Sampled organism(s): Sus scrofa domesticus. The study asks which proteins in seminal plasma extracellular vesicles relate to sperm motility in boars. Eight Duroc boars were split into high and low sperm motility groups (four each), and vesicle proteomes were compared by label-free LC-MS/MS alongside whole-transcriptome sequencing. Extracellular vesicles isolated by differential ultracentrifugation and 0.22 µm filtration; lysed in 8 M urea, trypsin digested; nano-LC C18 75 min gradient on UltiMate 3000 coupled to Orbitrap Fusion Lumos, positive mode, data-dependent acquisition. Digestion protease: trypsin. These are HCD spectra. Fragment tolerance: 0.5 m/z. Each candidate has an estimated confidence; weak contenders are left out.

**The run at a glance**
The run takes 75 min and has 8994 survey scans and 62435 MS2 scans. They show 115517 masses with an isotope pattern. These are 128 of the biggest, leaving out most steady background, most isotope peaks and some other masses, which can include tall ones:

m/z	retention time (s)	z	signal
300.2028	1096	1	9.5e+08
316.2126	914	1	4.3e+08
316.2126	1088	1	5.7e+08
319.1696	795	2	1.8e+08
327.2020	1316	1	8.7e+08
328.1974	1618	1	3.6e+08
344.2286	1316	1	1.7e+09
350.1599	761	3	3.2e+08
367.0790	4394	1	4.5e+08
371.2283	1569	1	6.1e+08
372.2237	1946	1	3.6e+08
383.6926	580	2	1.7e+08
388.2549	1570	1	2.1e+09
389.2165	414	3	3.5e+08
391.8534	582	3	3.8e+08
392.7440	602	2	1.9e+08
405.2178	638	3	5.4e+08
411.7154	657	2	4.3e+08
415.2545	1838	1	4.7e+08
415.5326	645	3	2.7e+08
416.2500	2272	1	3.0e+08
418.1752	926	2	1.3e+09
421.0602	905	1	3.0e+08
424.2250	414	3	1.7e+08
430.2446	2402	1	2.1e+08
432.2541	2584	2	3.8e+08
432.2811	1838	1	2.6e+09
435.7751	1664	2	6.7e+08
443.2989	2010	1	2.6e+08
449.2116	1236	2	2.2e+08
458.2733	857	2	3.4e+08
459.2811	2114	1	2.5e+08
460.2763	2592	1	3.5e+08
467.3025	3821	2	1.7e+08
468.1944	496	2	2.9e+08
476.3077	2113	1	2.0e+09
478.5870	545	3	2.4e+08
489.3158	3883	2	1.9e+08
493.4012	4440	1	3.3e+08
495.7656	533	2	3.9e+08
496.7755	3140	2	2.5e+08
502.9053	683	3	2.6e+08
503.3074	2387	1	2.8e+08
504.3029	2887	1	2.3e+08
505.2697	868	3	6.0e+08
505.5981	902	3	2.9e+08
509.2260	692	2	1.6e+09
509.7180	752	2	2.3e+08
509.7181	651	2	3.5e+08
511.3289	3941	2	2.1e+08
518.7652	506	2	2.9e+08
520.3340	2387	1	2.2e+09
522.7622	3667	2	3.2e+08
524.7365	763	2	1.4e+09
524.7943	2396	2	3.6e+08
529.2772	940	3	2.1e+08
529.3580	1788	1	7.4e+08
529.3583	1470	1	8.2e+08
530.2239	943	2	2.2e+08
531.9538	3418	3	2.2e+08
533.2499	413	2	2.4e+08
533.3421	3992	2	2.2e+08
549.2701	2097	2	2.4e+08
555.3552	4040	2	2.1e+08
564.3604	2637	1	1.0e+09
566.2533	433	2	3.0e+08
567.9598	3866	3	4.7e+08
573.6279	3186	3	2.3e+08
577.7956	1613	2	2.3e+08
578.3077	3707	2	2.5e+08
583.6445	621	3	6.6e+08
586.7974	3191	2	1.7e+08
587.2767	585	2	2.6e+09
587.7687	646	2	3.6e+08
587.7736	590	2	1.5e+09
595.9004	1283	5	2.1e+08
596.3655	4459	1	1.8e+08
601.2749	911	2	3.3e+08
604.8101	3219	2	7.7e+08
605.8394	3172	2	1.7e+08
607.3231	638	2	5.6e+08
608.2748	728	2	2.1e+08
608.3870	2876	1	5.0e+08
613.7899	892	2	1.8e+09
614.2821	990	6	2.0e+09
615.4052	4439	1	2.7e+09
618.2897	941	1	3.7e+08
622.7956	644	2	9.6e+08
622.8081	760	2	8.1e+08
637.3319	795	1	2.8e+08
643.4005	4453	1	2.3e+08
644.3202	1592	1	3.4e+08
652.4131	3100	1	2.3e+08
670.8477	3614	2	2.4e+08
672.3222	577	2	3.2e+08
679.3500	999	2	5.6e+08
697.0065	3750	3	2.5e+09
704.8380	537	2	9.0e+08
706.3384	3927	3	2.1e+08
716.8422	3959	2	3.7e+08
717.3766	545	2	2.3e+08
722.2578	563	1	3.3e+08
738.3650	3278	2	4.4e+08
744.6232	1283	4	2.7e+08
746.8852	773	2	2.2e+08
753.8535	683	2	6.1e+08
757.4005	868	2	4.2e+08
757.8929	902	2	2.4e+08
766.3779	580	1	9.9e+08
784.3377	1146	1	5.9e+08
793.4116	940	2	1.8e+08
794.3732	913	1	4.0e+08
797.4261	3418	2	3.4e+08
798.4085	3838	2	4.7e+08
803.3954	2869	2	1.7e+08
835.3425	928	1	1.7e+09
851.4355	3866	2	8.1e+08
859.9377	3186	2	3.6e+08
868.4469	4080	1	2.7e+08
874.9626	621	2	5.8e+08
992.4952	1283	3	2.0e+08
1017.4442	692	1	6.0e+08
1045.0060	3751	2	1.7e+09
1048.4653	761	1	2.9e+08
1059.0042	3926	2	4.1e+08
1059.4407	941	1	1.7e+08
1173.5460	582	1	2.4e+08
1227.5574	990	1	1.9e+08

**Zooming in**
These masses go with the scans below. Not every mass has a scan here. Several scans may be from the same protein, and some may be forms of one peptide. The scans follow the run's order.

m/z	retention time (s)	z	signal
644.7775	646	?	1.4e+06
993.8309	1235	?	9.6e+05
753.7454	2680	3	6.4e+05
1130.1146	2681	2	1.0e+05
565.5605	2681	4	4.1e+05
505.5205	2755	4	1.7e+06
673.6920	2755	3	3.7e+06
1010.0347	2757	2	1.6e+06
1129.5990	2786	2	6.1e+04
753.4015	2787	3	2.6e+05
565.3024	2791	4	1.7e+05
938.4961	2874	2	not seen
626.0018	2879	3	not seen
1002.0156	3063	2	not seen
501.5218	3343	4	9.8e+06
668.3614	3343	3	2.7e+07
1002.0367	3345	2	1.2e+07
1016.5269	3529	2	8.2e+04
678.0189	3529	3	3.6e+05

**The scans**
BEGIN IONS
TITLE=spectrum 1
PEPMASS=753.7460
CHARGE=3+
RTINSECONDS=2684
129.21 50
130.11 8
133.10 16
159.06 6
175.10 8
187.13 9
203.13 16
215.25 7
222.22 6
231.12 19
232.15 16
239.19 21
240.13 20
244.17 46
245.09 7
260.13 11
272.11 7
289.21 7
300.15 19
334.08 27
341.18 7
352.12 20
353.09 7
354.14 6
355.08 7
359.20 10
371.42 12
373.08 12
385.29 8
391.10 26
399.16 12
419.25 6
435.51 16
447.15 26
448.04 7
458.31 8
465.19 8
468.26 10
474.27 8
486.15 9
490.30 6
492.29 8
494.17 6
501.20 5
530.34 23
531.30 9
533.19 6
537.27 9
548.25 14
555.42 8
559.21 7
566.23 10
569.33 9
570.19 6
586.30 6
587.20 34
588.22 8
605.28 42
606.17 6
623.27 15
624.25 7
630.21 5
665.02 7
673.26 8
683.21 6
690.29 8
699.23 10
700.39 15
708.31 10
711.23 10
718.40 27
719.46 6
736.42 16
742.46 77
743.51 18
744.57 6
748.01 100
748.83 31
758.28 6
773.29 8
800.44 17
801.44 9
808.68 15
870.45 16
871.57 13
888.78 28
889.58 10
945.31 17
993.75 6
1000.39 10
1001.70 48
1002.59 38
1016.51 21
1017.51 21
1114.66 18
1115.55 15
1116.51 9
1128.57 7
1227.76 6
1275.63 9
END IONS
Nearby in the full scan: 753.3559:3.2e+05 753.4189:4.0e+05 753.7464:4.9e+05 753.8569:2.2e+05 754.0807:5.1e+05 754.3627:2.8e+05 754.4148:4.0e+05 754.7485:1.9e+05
Suggested sequence: QKNLC(cam)TWTILMKPDQKVR 99%
Protein: Major seminal plasma glycoprotein PSP-II (P35496)
Assigned peaks:
  129.21 b2++
  159.06 imm. W
  175.10 y1+
  239.19 b2-H2O+
  371.42 b3+
  385.29 y3-NH3+
  530.34 y4+
  531.30 y4+ iso1
  665.02 y11++
  711.23 y17+++
  742.46 y6+
  743.51 y6+ iso1
  748.01 p-H2O+++
  758.28 y12++
  808.68 y13++
  870.45 y7+
  888.78 y14++
  945.31 y15++
  1001.70 y8+
  1002.59 y8+ iso1
  1114.66 y9+
  1115.55 y9+ iso1
  1128.57 b9-NH3+
  1227.76 y10+

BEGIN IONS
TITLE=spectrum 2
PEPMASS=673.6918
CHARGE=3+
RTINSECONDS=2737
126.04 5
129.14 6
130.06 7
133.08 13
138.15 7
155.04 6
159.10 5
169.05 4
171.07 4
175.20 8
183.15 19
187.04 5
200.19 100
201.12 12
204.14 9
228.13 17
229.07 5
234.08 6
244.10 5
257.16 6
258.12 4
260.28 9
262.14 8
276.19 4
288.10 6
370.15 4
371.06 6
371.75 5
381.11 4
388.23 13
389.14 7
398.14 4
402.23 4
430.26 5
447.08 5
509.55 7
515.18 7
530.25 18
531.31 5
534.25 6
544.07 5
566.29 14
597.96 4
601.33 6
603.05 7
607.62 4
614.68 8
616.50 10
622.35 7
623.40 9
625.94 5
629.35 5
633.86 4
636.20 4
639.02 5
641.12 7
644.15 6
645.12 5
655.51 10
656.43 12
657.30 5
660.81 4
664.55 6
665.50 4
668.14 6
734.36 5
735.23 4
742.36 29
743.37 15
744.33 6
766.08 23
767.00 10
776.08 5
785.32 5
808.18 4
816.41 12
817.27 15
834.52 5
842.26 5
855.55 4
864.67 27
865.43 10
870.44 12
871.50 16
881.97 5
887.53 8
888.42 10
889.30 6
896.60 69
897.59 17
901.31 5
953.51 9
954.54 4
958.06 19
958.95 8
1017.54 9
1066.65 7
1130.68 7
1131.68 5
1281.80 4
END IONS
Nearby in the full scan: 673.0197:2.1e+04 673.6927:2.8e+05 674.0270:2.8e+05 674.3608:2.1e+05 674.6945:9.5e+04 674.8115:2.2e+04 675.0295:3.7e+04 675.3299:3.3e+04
Against scan 1, the neutral mass is about 240.16 Da lighter. Recurring here: scan 1's y1+, y4+, y6+ and y7+.
Suggested sequence: NLC(cam)TWTILM(ox)KPDQKVR 99%
Protein: Major seminal plasma glycoprotein PSP-II (P35496)
Assigned peaks:
  159.10 imm. W
  175.20 y1+
  200.19 a2+
  228.13 b2+
  257.16 y2-NH3+
  370.15 b3-H2O+
  371.06 b3-NH3+
  388.23 b3+
  402.23 y3+
  530.25 y4+
  531.31 y4+ iso1
  566.29 y9++ or b9-H2O++
  622.35 y10++
  742.36 y6+
  743.37 y6+ iso1
  766.08 y12++
  816.41 y13++
  864.67 b14-H2O++
  870.44 y7+
  896.60 y14++
  953.51 y15++
  1017.54 y8+
  1130.68 y9+
  1131.68 y9+ iso1

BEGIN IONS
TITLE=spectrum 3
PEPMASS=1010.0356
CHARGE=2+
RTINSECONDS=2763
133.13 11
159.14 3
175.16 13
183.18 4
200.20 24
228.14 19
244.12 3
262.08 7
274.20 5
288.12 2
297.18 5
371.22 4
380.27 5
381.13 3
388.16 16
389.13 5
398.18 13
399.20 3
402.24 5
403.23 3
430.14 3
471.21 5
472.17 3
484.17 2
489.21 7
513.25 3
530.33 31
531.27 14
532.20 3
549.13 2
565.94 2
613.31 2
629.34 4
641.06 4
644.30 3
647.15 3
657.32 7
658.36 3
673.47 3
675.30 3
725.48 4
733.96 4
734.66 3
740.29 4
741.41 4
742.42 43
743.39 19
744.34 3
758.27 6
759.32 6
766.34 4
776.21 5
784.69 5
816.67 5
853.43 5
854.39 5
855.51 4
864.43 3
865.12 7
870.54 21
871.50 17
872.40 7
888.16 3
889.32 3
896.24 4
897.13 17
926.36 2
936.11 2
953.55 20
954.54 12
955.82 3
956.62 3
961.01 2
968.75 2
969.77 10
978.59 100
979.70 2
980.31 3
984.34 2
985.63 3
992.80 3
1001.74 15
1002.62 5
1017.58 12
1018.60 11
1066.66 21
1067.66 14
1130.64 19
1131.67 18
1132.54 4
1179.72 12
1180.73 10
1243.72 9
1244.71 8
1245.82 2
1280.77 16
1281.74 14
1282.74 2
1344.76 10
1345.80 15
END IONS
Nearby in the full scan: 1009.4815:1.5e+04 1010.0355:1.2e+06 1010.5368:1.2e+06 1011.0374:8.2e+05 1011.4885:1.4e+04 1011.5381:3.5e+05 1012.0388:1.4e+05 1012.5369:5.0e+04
Same neutral mass as scan 2, in a different charge state and at about the same time. Shared peaks include scan 2's b3+, y1+, y3+, y4+, y6+, y7+, y8+ and y9+.
Suggested sequence: NLC(cam)TWTILM(ox)KPDQKVR 99%
Protein: Major seminal plasma glycoprotein PSP-II (P35496)
Assigned peaks:
  159.14 imm. W
  175.16 y1+
  200.20 a2+
  228.14 b2+
  274.20 y2+
  371.22 b3-NH3+
  388.16 b3+
  389.13 b3+ iso1
  402.24 y3+
  471.21 b4-H2O+
  489.21 b4+
  530.33 y4+
  531.27 y4+ iso1
  657.32 b5-H2O+
  675.30 b5+
  725.48 y6-NH3+
  742.42 y6+
  743.39 y6+ iso1
  758.27 b6-H2O+
  870.54 y7+
  1017.58 y8+
  1130.64 y9+
  1243.72 y10+
  1244.71 y10+ iso1
  1344.76 y11+

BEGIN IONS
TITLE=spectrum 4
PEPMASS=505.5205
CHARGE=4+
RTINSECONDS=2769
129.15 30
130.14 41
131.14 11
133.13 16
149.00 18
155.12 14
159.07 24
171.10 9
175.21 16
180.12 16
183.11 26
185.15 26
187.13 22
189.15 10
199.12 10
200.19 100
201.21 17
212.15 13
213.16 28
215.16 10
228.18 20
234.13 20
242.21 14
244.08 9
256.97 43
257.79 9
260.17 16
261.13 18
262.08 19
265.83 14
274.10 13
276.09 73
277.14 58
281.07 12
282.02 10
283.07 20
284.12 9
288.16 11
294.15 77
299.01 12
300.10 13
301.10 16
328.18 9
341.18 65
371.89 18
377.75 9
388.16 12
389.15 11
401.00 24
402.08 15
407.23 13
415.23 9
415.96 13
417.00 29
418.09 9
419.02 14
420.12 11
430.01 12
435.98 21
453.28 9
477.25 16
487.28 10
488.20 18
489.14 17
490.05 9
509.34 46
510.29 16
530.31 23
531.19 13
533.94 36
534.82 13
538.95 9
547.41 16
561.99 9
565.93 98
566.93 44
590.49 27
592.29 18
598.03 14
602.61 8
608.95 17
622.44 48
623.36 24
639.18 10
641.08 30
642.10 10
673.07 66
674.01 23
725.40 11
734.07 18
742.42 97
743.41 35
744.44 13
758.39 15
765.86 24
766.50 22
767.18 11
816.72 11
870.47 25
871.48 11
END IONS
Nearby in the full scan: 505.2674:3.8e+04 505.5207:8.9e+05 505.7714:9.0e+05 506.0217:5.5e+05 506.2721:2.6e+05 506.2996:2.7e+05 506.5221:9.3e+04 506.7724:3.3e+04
Same neutral mass as scan 2, at another charge. Recurring here: scan 2's b2+, b3+, y1+, y4+, y6+, y7+, y10++ and y13++.
Suggested sequence: NLC(cam)TWTILM(ox)KPDQKVR 99%
Protein: Major seminal plasma glycoprotein PSP-II (P35496)
Assigned peaks:
  159.07 imm. W
  175.21 y1+
  200.19 a2+
  228.18 b2+
  274.10 y2+
  388.16 b3+
  509.34 y8++
  530.31 y4+
  565.93 y9++
  622.44 y10++
  673.07 y11++
  742.42 y6+
  743.41 y6+ iso1
  816.72 y13++
  870.47 y7+
  871.48 y7+ iso1

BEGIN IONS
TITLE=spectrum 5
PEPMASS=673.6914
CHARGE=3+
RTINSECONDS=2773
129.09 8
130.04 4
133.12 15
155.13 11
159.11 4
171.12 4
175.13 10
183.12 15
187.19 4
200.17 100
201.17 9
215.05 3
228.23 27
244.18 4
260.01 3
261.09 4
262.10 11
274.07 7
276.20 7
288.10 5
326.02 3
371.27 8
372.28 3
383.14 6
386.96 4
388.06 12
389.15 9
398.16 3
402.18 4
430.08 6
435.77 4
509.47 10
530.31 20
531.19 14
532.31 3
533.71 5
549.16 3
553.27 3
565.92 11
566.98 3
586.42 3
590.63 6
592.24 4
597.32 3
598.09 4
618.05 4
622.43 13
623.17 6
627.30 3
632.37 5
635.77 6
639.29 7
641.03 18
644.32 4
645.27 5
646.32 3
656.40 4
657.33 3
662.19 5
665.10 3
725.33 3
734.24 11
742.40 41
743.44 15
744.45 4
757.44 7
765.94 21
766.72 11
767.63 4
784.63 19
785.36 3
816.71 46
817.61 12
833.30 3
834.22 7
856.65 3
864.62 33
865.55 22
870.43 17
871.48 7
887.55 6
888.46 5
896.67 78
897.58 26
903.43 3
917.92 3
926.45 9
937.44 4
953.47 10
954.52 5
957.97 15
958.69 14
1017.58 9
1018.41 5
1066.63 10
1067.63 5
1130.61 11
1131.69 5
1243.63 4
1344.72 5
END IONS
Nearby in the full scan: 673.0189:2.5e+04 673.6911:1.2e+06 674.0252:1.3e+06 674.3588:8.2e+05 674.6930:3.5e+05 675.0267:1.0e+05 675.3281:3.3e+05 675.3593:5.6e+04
Same neutral mass as scan 4, in a different charge state and at about the same time. Shared peaks include that scan's y2+, y4+, y6+, y7+, y8++, y9++, y10++ and y13++.
Suggested sequence: NLC(cam)TWTILM(ox)KPDQKVR 99%
Protein: Major seminal plasma glycoprotein PSP-II (P35496)
Assigned peaks:
  159.11 imm. W
  175.13 y1+
  200.17 a2+
  228.23 b2+
  274.07 y2+
  388.06 b3+
  402.18 y3+
  435.77 y7++
  509.47 y8++
  530.31 y4+
  565.92 y9++
  622.43 y10++
  627.30 y5-H2O+
  639.29 b10++
  645.27 y5+
  725.33 y6-NH3+
  742.40 y6+
  743.44 y6+ iso1
  765.94 y12++
  816.71 y13++
  864.62 b14-H2O++
  870.43 y7+
  896.67 y14++
  953.47 y15++
  1017.58 y8+
  1018.41 y8+ iso1
  1130.61 y9+
  1131.69 y9+ iso1
  1243.63 y10+
  1344.72 y11+

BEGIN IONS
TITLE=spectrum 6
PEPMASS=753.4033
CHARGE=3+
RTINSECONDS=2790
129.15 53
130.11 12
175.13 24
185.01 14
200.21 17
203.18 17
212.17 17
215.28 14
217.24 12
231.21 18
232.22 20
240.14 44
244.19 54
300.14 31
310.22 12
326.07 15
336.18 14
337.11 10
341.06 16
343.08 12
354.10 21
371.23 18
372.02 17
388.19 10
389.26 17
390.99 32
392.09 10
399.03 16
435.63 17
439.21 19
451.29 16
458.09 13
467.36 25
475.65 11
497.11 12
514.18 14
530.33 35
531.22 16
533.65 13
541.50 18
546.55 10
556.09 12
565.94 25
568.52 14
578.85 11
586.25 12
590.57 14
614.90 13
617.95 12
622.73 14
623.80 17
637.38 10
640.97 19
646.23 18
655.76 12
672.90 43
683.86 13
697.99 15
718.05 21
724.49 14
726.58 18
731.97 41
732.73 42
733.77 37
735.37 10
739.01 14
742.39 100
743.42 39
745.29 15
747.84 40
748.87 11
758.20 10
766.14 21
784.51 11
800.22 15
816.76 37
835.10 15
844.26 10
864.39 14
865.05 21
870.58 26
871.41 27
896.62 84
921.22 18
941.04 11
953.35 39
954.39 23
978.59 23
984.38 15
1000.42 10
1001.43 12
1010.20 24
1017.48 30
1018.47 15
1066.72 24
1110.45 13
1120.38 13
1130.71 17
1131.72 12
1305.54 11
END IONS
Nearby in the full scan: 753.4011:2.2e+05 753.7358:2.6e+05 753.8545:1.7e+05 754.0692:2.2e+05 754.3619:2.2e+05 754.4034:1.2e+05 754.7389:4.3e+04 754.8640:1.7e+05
Compared with scan 1, the neutral mass is about 1.03 Da lighter. Shared peaks include that scan's y1+, y4+, y6+ and y7+.
Suggested sequence: (pyro)-QKNLC(cam)TWTILM(ox)KPDQKVR 99%
Protein: Major seminal plasma glycoprotein PSP-II (P35496)
Assigned peaks:
  175.13 y1+
  212.17 a2+
  240.14 b2+
  336.18 b3-H2O+
  354.10 b3+
  467.36 b4+
  530.33 y4+
  531.22 y4+ iso1
  565.94 y9++
  672.90 y11++
  742.39 y6+
  743.42 y6+ iso1
  766.14 y12++
  816.76 y13++
  865.05 b14++
  870.58 y7+
  896.62 y14++
  953.35 y15++
  1010.20 y16++
  1017.48 y8+
  1018.47 y8+ iso1
  1130.71 y9+
  1131.72 y9+ iso1

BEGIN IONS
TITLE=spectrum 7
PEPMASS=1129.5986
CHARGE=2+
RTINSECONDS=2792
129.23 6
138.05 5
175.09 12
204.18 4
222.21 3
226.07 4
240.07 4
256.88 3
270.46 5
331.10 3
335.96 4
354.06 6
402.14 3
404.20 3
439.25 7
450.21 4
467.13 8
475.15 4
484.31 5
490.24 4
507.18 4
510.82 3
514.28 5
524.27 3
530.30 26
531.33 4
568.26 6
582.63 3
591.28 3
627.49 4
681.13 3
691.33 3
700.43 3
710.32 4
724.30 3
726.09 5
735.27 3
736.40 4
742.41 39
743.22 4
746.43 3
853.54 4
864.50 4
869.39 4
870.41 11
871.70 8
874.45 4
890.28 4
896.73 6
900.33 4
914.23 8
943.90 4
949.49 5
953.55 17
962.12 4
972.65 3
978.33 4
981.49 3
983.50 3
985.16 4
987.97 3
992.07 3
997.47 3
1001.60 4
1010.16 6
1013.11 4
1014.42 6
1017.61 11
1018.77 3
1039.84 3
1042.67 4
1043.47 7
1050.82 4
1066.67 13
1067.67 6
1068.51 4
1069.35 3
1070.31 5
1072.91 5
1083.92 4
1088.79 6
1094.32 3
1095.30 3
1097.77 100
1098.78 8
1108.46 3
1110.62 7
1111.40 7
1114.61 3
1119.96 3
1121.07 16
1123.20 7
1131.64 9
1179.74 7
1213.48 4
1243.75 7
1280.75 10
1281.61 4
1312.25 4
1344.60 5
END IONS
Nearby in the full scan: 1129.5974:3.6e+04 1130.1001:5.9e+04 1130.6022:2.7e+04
Same neutral mass as scan 6, in a different charge state and at about the same time. Recurring here: that scan's b2+, b3+, b4+, y1+, y4+, y6+, y7+ and y8+.
Suggested sequence: (pyro)-QKNLC(cam)TWTILM(ox)KPDQKVR 99%
Protein: Major seminal plasma glycoprotein PSP-II (P35496)
Assigned peaks:
  175.09 y1+
  222.21 b2-H2O+
  240.07 b2+
  354.06 b3+
  402.14 y3+
  439.25 a4+
  450.21 b4-NH3+
  467.13 b4+
  530.30 y4+
  531.33 y4+ iso1
  710.32 b6-H2O+
  742.41 y6+
  743.22 y6+ iso1
  853.54 y7-NH3+
  870.41 y7+
  914.23 b7+
  997.47 b8-H2O+
  1017.61 y8+
  1018.77 y8+ iso1
  1111.40 b9-NH3+
  1243.75 y10+

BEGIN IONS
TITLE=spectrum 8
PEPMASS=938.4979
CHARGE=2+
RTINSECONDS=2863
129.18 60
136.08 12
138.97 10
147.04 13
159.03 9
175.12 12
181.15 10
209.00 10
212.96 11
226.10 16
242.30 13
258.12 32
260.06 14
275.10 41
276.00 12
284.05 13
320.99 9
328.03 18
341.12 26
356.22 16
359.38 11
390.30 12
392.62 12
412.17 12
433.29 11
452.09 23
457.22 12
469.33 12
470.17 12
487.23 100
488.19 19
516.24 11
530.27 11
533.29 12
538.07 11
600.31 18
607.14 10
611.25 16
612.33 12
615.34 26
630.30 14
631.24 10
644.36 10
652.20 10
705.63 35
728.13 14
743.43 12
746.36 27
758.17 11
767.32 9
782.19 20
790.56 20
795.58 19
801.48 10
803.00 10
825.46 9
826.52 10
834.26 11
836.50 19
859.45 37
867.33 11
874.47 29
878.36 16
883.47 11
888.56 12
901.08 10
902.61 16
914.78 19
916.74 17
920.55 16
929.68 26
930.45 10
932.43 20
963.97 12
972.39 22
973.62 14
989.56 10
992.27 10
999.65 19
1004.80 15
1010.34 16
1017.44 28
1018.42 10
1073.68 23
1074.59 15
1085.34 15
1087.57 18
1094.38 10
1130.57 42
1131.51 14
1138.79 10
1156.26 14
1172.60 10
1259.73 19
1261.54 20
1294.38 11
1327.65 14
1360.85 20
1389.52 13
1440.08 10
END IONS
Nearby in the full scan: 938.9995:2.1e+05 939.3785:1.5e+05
Suggested sequence: KNLC(cam)TWTILMKPDQK 99%
Protein: Major seminal plasma glycoprotein PSP-II (P35496)
Assigned peaks:
  129.18 y1-H2O+
  147.04 y1+
  159.03 imm. W
  226.10 b2-NH3+
  258.12 y2-NH3+
  275.10 y2+
  356.22 b3+
  390.30 y3+
  487.23 y4+
  516.24 b4+
  600.31 b5-NH3+
  615.34 y5+
  630.30 y10++
  746.36 y6+
  859.45 y7+
  874.47 y14++
  929.68 p-H2O++
  972.39 y8+
  1017.44 b8+
  1018.42 b8+ iso1
  1073.68 y9+
  1074.59 y9+ iso1
  1130.57 b9+
  1131.51 b9+ iso1
  1259.73 y10+
  1261.54 b10+
  1360.85 y11+

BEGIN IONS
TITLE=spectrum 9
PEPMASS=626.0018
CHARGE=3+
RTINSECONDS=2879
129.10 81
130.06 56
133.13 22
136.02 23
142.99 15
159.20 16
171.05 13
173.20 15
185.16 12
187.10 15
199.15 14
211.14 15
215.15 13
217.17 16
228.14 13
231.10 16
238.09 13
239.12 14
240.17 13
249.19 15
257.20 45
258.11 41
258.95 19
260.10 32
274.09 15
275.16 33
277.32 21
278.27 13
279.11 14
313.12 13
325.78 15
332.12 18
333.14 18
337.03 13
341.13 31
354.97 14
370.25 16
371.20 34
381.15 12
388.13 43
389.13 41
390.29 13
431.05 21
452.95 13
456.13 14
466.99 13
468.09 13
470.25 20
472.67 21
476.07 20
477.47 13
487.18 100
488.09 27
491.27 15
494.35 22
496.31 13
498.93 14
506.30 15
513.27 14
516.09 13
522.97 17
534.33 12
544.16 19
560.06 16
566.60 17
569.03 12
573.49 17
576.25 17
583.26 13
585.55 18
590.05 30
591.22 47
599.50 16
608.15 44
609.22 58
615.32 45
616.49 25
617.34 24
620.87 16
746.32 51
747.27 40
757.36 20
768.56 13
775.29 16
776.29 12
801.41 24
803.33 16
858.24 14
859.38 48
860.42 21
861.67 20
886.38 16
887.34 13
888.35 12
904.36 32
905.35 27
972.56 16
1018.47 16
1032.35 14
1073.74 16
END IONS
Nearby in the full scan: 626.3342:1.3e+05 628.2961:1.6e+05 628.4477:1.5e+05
Same neutral mass as scan 8, in a different charge state and at about the same time. Recurring here: that scan's y2+, y4+, y5+, y6+, y7+ and y8+.
Suggested sequence: KNLC(cam)TWTILMKPDQK 99%
Protein: Major seminal plasma glycoprotein PSP-II (P35496)
Assigned peaks:
  129.10 y1-H2O+
  257.20 y2-H2O+
  275.16 y2+
  452.95 b7++
  487.18 y4+
  488.09 y4+ iso1
  615.32 y5+
  746.32 y6+
  801.41 b13++
  803.33 b6+
  859.38 y7+
  860.42 y7+ iso1
  886.38 b7-H2O+
  904.36 b7+
  972.56 y8+

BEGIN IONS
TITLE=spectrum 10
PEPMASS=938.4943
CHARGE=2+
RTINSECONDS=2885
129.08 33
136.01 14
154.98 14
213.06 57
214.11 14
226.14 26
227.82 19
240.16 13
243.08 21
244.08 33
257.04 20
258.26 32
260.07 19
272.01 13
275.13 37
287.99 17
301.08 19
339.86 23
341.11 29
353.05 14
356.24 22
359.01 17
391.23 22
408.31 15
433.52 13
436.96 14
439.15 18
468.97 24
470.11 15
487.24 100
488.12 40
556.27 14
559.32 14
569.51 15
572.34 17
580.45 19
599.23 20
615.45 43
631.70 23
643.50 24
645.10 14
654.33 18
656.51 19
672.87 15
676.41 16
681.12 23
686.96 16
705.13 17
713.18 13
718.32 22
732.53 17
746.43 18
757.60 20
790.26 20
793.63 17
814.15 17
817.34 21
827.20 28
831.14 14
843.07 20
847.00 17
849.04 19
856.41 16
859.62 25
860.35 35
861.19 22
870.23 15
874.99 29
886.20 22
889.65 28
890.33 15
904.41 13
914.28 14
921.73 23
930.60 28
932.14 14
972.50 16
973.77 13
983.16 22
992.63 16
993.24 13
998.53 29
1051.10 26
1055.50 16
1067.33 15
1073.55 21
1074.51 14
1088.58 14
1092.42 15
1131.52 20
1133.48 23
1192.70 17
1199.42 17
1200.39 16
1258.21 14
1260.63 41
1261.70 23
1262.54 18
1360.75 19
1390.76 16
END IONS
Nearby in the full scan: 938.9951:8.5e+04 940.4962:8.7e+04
Same precursor as scan 8 and at about the same time. Shared peaks include that scan's y2+, y4+, y5+, y6+, y7+, y8+, y9+ and y11+.
Suggested sequence: KNLC(cam)TWTILMKPDQK 99%
Protein: Major seminal plasma glycoprotein PSP-II (P35496)
Assigned peaks:
  129.08 y1-H2O+
  226.14 b2-NH3+
  243.08 b2+
  258.26 y2-NH3+
  275.13 y2+
  356.24 b3+
  487.24 y4+
  488.12 y4+ iso1
  599.23 b5-H2O+
  615.45 y5+
  681.12 y11++
  746.43 y6+
  859.62 y7+
  904.41 b7+
  972.50 y8+
  1073.55 y9+
  1074.51 y9+ iso1
  1360.75 y11+

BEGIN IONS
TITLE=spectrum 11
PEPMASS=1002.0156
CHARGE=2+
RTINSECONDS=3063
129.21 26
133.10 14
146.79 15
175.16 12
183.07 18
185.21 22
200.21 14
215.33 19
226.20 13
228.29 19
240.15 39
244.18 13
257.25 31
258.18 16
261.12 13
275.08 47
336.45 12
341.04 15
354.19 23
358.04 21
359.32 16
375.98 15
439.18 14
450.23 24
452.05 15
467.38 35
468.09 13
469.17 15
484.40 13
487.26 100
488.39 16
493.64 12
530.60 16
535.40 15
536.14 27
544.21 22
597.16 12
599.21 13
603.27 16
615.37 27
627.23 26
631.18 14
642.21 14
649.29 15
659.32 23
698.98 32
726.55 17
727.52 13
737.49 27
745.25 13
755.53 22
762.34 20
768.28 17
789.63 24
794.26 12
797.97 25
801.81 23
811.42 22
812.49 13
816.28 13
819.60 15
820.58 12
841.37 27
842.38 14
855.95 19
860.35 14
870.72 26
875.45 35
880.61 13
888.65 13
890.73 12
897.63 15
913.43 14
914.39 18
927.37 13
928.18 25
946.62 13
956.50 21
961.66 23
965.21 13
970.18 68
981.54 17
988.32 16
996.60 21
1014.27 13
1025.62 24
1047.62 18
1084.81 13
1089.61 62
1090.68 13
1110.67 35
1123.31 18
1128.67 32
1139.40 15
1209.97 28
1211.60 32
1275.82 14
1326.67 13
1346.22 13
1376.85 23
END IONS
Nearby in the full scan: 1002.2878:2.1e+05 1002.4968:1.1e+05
Against scan 7, the neutral mass is about 255.17 Da lighter. The peaks in common include scan 7's b2+, b3+, b4+ and b7+. Moved by the same mass: that scan's y4+ to 275.08 (y2+ here), y6+ to 487.26 (y4+ here), y7+ to 615.37 (y5+ here), y8+ to 762.34 (y6+ here).
Suggested sequence: (pyro)-QKNLC(cam)TWTILM(ox)KPDQK 99%
Protein: Major seminal plasma glycoprotein PSP-II (P35496)
Assigned peaks:
  240.15 b2+
  257.25 y2-H2O+
  275.08 y2+
  354.19 b3+
  439.18 a4+
  450.23 b4-NH3+
  467.38 b4+
  487.26 y4+
  488.39 y4+ iso1
  615.37 y5+
  627.23 b5+
  762.34 y6+
  875.45 y7+
  914.39 b7+
  946.62 y15++
  1089.61 y9+
  1090.68 y9+ iso1
  1128.67 b9+
  1275.82 y10+
  1376.85 y11+

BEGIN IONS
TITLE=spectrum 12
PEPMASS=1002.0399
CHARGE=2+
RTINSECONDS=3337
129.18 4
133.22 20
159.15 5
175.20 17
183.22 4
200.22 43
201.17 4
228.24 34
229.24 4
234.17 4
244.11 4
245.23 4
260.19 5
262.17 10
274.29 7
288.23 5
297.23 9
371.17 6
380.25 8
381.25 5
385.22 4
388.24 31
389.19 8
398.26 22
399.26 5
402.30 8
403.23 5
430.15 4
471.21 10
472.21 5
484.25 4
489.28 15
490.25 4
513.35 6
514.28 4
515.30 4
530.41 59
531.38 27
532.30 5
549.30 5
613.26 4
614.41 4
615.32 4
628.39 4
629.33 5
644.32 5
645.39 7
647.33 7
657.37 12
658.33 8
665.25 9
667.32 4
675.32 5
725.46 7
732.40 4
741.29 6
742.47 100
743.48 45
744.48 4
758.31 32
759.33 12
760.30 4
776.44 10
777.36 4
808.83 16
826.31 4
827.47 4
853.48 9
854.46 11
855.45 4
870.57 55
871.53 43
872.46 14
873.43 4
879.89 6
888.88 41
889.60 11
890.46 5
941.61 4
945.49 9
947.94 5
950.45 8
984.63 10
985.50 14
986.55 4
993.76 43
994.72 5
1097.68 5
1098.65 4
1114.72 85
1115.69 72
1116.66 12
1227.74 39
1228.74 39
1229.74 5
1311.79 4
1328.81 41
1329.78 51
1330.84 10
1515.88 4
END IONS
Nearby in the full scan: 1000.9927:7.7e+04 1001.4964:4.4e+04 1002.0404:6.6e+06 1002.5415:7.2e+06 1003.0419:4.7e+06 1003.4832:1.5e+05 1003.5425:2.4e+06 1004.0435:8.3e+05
Compared with scan 5, the neutral mass is about 15.99 Da lighter. The peaks in common include that scan's b3+, y1+, y2+, y3+, y4+, y5+, y6+ and y7+. Shifted by that mass, divided by the ion's charge: scan 5's y9+ to 1114.72, y10+ to 1227.74, y10++ to 614.41, y11+ to 1328.81, y13++ to 808.83.
Suggested sequence: NLC(cam)TWTILMKPDQKVR 99%
Protein: Major seminal plasma glycoprotein PSP-II (P35496)
Assigned peaks:
  159.15 imm. W
  175.20 y1+
  200.22 a2+
  228.24 b2+
  274.29 y2+
  371.17 b3-NH3+
  385.22 y3-NH3+
  388.24 b3+
  389.19 b3+ iso1
  402.30 y3+
  471.21 b4-H2O+
  489.28 b4+
  490.25 b4+ iso1
  513.35 y4-NH3+
  530.41 y4+
  531.38 y4+ iso1
  614.41 y10++
  628.39 y5-NH3+
  645.39 y5+
  647.33 a5+
  657.37 b5-H2O+
  665.25 y11++
  675.32 b5+
  725.46 y6-NH3+
  742.47 y6+
  743.48 y6+ iso1
  758.31 b6-H2O+ or y12++
  776.44 b6+
  777.36 b6+ iso1
  808.83 y13++
  853.48 y7-NH3+
  870.57 y7+
  888.88 y14++
  889.60 b7+
  890.46 b7+ iso1
  945.49 y15++
  984.63 y8-NH3+ or b8-H2O+
  985.50 b8-NH3+
  986.55 b8-NH3+ iso1
  1097.68 y9-NH3+
  1098.65 y9-NH3+ iso1
  1114.72 y9+
  1115.69 y9+ iso1
  1227.74 y10+
  1311.79 y11-NH3+
  1328.81 y11+

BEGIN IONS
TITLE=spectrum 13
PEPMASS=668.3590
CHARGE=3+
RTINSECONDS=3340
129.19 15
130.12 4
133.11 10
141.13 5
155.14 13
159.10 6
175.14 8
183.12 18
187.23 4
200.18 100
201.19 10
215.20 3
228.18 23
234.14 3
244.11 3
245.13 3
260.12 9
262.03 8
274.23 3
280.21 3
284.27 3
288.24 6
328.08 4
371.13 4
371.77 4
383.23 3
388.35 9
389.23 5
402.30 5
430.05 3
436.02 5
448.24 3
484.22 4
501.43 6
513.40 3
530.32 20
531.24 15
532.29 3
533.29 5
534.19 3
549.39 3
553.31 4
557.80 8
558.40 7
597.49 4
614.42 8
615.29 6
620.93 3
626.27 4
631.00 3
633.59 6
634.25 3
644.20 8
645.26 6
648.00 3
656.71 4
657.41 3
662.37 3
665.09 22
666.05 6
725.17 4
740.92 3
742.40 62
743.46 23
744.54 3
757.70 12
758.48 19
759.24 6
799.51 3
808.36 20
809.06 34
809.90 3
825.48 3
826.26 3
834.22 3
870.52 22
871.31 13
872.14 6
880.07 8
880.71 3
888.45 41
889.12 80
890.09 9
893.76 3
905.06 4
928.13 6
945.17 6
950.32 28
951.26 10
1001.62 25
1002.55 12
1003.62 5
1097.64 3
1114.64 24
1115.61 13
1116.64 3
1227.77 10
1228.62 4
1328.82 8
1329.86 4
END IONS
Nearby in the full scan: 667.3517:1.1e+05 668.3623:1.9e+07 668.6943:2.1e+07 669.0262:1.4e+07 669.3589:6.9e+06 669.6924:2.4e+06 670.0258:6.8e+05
Same neutral mass as scan 12, at another charge and at about the same time. The peaks in common include scan 12's y9+, y10+, y10++, y11+, y11++, y13++, y14++ and y15++.
Suggested sequence: NLC(cam)TWTILMKPDQKVR 99%
Protein: Major seminal plasma glycoprotein PSP-II (P35496)
Assigned peaks:
  159.10 imm. W
  175.14 y1+
  200.18 a2+
  228.18 b2+
  274.23 y2+
  371.13 b3-NH3+
  402.30 y3+
  501.43 y8++
  530.32 y4+
  557.80 y9++
  614.42 y10++
  665.09 y11++
  742.40 y6+
  743.46 y6+ iso1
  808.36 y13++
  870.52 y7+
  888.45 y14++
  945.17 y15++
  1001.62 y8+
  1097.64 y9-NH3+
  1114.64 y9+
  1115.61 y9+ iso1
  1227.77 y10+
  1228.62 y10+ iso1
  1328.82 y11+
  1329.86 y11+ iso1

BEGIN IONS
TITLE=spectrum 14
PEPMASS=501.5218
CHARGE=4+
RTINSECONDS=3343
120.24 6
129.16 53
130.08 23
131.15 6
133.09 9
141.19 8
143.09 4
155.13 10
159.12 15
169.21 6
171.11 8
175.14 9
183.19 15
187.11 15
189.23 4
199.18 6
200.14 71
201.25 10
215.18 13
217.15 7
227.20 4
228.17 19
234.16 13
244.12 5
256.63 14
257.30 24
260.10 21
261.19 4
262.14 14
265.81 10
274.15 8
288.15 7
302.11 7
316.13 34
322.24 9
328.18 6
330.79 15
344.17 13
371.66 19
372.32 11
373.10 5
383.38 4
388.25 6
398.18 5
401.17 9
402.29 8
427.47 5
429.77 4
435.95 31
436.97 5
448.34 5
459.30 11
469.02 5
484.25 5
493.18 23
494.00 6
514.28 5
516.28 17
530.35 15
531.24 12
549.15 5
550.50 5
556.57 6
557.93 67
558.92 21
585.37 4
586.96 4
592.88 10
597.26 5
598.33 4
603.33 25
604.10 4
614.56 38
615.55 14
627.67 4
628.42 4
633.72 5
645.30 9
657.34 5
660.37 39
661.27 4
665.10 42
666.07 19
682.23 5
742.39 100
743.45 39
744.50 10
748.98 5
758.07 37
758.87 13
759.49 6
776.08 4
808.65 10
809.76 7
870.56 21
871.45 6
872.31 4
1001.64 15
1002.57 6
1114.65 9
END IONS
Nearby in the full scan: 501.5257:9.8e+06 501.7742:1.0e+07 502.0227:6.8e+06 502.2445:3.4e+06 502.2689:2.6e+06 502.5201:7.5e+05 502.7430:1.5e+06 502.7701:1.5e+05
The same neutral mass as scan 13, at another charge and at about the same time. Shared peaks include scan 13's y6+, y7+, y8+, y9+, y9++, y10++, y11++ and y13++.
Suggested sequence: NLC(cam)TWTILMKPDQKVR 99%
Protein: Major seminal plasma glycoprotein PSP-II (P35496)
Assigned peaks:
  159.12 imm. W
  175.14 y1+
  200.14 a2+
  228.17 b2+
  265.81 y4++
  274.15 y2+
  388.25 b3+
  435.95 y7++
  530.35 y4+
  557.93 y9++
  592.88 y14+++
  614.56 y10++
  628.42 y5-NH3+
  645.30 y5+
  657.34 b5-H2O+
  665.10 y11++
  742.39 y6+
  743.45 y6+ iso1
  758.07 y12++
  808.65 y13++
  870.56 y7+
  1001.64 y8+
  1114.65 y9+

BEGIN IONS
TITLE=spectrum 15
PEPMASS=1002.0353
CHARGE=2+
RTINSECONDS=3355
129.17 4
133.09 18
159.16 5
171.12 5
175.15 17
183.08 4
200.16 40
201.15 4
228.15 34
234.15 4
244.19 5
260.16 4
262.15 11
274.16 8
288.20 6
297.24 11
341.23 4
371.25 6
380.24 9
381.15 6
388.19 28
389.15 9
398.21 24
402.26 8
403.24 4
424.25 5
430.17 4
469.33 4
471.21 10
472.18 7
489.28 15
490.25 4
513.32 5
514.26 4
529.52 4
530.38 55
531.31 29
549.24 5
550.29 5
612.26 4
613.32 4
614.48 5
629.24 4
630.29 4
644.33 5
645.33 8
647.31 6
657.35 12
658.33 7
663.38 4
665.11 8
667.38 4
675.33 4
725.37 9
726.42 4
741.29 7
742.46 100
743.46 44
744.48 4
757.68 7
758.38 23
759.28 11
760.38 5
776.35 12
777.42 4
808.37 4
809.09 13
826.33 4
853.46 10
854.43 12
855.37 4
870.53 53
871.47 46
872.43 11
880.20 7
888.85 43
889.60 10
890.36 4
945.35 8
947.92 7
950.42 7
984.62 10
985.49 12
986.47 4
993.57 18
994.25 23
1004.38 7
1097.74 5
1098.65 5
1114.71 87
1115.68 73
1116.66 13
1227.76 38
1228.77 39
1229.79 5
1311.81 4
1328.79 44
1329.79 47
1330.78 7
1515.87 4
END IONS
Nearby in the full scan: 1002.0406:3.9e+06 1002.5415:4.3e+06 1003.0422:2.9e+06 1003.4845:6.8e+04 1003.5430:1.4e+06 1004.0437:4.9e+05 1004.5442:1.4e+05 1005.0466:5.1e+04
The same neutral mass as scan 13, at another charge and at about the same time. The peaks in common include scan 13's y7+, y9+, y10+, y10++, y11+, y11++, y14++ and y15++.
Suggested sequence: NLC(cam)TWTILMKPDQKVR 99%
Protein: Major seminal plasma glycoprotein PSP-II (P35496)
Assigned peaks:
  159.16 imm. W
  175.15 y1+
  200.16 a2+
  228.15 b2+
  274.16 y2+
  371.25 b3-NH3+
  388.19 b3+
  389.15 b3+ iso1
  402.26 y3+
  471.21 b4-H2O+
  489.28 b4+
  490.25 b4+ iso1
  513.32 y4-NH3+
  530.38 y4+
  614.48 y10++
  645.33 y5+
  647.31 a5+
  657.35 b5-H2O+
  665.11 y11++
  675.33 b5+
  725.37 y6-NH3+
  726.42 y6-NH3+ iso1
  742.46 y6+
  743.46 y6+ iso1
  758.38 b6-H2O+
  776.35 b6+
  777.42 b6+ iso1
  853.46 y7-NH3+
  870.53 y7+
  888.85 y14++
  889.60 b7+
  945.35 y15++
  984.62 b8-H2O+ or y8-NH3+
  985.49 b8-NH3+
  986.47 b8-NH3+ iso1
  1097.74 y9-NH3+
  1114.71 y9+
  1115.68 y9+ iso1
  1227.76 y10+
  1311.81 y11-NH3+
  1328.79 y11+

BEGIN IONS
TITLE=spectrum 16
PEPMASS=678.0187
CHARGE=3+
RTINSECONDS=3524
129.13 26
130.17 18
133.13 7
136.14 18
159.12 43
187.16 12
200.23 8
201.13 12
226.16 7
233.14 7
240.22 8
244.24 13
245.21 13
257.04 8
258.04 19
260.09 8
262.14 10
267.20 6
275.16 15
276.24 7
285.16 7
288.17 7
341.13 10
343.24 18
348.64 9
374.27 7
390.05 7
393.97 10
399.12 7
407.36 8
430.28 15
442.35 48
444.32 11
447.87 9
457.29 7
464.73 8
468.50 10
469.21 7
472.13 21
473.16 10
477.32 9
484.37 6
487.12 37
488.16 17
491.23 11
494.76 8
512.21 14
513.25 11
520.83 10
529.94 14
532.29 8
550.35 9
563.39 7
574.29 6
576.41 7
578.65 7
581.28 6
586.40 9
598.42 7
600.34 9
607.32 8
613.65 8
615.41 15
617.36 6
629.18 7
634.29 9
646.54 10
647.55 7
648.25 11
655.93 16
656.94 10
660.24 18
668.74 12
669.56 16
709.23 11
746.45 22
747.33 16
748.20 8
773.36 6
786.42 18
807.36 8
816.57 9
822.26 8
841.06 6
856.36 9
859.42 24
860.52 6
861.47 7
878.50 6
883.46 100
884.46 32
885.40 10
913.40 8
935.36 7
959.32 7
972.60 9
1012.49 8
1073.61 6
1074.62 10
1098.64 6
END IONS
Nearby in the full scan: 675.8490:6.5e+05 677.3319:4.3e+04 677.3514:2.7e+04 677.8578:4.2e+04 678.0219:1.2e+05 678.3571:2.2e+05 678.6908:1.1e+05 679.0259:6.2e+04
Relative to scan 9, the neutral mass is about 156.05 Da heavier. Recurring here: scan 9's y2+, y5+, y6+, y7+ and y8+. Moved by the same mass: scan 9's b6+ to 959.32 (b7+ here).
Suggested sequence: (fo)-QKNLC(cam)TWTILMKPDQK 90%
Protein: Major seminal plasma glycoprotein PSP-II (P35496)
Assigned peaks:
  129.13 a1+ or y1-H2O+
  159.12 imm. W
  200.23 b3++
  244.24 y4++
  267.20 b2-H2O+
  275.16 y2+
  285.16 b2+
  390.05 y3+
  399.12 b3+
  430.28 y7++
  469.21 y4-H2O+
  487.12 y4+ or y8++
  512.21 b4+
  615.41 y5+
  709.23 b11++
  746.45 y6+
  822.26 b13++
  859.42 y7+
  860.52 y7+ iso1
  959.32 b7+
  972.60 y8+
  1073.61 y9+

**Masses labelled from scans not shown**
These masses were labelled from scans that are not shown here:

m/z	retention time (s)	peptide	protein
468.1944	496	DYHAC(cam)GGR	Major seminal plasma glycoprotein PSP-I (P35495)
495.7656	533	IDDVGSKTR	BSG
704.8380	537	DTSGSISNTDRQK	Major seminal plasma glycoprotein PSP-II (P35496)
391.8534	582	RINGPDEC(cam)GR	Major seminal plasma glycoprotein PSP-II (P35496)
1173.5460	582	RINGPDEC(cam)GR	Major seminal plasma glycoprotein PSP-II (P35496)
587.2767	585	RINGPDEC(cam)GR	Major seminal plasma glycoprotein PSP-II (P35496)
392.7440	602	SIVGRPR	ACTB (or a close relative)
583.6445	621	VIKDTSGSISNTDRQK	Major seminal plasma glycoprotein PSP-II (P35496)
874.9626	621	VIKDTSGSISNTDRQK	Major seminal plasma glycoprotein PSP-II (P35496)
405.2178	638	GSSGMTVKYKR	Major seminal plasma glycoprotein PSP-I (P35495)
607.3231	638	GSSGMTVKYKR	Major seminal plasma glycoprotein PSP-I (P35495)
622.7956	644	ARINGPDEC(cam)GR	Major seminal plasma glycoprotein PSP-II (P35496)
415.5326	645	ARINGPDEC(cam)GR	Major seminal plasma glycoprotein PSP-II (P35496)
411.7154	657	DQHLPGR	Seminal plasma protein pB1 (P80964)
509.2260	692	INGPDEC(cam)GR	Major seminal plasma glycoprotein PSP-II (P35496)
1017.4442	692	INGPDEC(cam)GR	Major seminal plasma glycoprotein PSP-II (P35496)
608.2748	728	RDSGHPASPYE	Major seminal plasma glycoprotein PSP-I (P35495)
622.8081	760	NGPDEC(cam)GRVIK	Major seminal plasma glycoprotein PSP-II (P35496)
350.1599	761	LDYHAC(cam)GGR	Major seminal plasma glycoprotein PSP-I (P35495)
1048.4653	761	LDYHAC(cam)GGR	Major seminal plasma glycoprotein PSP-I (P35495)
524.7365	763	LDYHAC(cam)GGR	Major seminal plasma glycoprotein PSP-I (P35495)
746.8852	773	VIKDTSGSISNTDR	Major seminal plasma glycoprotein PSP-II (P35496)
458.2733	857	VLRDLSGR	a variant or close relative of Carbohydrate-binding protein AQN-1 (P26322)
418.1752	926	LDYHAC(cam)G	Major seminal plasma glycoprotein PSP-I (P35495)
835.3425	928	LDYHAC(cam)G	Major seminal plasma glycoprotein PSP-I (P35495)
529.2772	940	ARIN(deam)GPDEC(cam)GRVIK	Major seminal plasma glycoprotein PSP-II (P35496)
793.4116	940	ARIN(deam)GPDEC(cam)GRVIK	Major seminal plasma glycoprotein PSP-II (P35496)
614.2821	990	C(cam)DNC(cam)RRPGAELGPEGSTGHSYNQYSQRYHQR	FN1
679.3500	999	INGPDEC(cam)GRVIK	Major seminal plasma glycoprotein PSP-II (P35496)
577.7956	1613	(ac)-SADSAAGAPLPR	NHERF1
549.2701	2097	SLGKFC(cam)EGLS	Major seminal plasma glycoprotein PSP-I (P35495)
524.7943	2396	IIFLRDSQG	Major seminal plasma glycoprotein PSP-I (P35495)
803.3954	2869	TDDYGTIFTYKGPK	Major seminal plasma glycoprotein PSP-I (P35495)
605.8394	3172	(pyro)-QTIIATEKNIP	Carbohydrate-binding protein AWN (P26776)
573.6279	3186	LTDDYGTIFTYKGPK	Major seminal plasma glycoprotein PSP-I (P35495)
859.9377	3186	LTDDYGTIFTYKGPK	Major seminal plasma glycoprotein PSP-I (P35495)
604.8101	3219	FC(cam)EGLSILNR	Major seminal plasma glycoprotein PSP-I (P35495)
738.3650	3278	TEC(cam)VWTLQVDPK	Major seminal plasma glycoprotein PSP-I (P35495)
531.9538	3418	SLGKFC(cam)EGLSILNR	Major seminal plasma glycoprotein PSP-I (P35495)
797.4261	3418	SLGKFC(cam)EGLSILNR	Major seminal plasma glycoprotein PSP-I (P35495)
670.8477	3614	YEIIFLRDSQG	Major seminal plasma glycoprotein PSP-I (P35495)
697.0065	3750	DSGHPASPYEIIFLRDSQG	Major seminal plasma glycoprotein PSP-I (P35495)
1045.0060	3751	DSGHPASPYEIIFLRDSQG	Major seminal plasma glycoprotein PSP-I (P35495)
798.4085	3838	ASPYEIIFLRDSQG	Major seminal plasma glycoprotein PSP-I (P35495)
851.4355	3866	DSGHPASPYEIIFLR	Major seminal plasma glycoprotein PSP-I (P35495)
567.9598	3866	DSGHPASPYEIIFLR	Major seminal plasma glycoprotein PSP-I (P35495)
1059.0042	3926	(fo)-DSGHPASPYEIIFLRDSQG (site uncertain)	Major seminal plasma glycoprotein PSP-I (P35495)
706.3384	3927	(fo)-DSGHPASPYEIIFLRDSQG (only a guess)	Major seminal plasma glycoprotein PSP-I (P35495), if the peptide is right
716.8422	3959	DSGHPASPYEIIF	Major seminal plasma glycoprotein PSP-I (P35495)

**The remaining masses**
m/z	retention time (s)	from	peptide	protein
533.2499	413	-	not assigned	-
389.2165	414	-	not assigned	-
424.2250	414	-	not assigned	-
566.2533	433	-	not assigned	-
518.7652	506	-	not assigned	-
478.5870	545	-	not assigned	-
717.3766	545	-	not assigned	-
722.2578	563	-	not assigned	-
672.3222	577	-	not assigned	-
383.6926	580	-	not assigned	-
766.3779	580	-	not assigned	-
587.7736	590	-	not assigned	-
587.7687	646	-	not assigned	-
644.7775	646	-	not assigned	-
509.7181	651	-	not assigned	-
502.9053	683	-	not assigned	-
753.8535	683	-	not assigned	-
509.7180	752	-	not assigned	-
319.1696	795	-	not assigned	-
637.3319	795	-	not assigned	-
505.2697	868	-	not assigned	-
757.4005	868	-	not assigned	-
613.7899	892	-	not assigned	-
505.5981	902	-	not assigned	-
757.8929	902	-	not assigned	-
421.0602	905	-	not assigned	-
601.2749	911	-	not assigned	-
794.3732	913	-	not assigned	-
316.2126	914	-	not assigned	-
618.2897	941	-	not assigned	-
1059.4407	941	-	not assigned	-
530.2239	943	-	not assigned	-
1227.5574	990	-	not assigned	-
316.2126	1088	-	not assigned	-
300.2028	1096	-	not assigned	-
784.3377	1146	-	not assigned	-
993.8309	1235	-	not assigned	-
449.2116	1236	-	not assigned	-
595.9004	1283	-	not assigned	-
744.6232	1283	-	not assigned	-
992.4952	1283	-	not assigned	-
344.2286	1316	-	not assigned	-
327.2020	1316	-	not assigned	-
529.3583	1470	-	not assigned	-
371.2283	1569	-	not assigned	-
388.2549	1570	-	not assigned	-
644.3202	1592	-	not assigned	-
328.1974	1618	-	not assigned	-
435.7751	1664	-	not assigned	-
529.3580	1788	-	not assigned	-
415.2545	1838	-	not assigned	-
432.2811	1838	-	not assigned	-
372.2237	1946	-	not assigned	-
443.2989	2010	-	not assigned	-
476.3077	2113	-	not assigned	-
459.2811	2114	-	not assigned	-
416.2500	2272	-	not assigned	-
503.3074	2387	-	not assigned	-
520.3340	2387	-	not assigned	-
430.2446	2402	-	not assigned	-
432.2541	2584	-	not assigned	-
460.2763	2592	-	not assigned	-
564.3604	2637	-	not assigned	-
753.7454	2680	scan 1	QKNLC(cam)TWTILMKPDQKVR	Major seminal plasma glycoprotein PSP-II (P35496)
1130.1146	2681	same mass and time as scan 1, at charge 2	QKNLC(cam)TWTILMKPDQKVR	Major seminal plasma glycoprotein PSP-II (P35496)
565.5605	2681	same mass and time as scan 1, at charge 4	QKNLC(cam)TWTILMKPDQKVR	Major seminal plasma glycoprotein PSP-II (P35496)
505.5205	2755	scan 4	NLC(cam)TWTILM(ox)KPDQKVR	Major seminal plasma glycoprotein PSP-II (P35496)
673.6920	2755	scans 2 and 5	NLC(cam)TWTILM(ox)KPDQKVR	Major seminal plasma glycoprotein PSP-II (P35496)
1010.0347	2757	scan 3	NLC(cam)TWTILM(ox)KPDQKVR	Major seminal plasma glycoprotein PSP-II (P35496)
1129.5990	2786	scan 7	(pyro)-QKNLC(cam)TWTILM(ox)KPDQKVR	Major seminal plasma glycoprotein PSP-II (P35496)
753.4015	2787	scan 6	(pyro)-QKNLC(cam)TWTILM(ox)KPDQKVR	Major seminal plasma glycoprotein PSP-II (P35496)
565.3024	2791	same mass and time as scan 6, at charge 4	(pyro)-QKNLC(cam)TWTILM(ox)KPDQKVR	Major seminal plasma glycoprotein PSP-II (P35496)
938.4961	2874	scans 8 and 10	KNLC(cam)TWTILMKPDQK	Major seminal plasma glycoprotein PSP-II (P35496)
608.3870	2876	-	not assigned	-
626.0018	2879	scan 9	KNLC(cam)TWTILMKPDQK	Major seminal plasma glycoprotein PSP-II (P35496)
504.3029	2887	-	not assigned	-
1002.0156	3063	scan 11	(pyro)-QKNLC(cam)TWTILM(ox)KPDQK	Major seminal plasma glycoprotein PSP-II (P35496)
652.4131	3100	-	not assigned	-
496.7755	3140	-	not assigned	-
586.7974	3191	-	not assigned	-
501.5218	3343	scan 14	NLC(cam)TWTILMKPDQKVR	Major seminal plasma glycoprotein PSP-II (P35496)
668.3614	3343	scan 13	NLC(cam)TWTILMKPDQKVR	Major seminal plasma glycoprotein PSP-II (P35496)
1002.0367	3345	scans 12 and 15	NLC(cam)TWTILMKPDQKVR	Major seminal plasma glycoprotein PSP-II (P35496)
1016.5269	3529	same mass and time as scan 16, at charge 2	(fo)-QKNLC(cam)TWTILMKPDQK	Major seminal plasma glycoprotein PSP-II (P35496)
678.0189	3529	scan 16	(fo)-QKNLC(cam)TWTILMKPDQK	Major seminal plasma glycoprotein PSP-II (P35496)
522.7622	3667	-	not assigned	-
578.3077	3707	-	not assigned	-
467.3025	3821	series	likely an ethoxylated polymer, in a series 44.026 Da apart in neutral mass	-
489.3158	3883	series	likely an ethoxylated polymer, in a series 44.026 Da apart in neutral mass	-
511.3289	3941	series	likely an ethoxylated polymer, in a series 44.026 Da apart in neutral mass	-
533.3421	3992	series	likely an ethoxylated polymer, in a series 44.026 Da apart in neutral mass	-
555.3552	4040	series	likely an ethoxylated polymer, in a series 44.026 Da apart in neutral mass	-
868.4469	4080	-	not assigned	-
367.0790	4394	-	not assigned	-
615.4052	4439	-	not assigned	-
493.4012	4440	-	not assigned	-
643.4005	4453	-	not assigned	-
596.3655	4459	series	likely an ethoxylated polymer, in a series 44.026 Da apart in neutral mass	-

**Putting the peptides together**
- Scans 1, 2, 3, 4, 5, 6, 7, 8, 9, 10, 11, 12, 13, 14, 15 and 16: 4 peptides of Major seminal plasma glycoprotein PSP-II (P35496). These scans cover residues 47-64 of its 137 residues.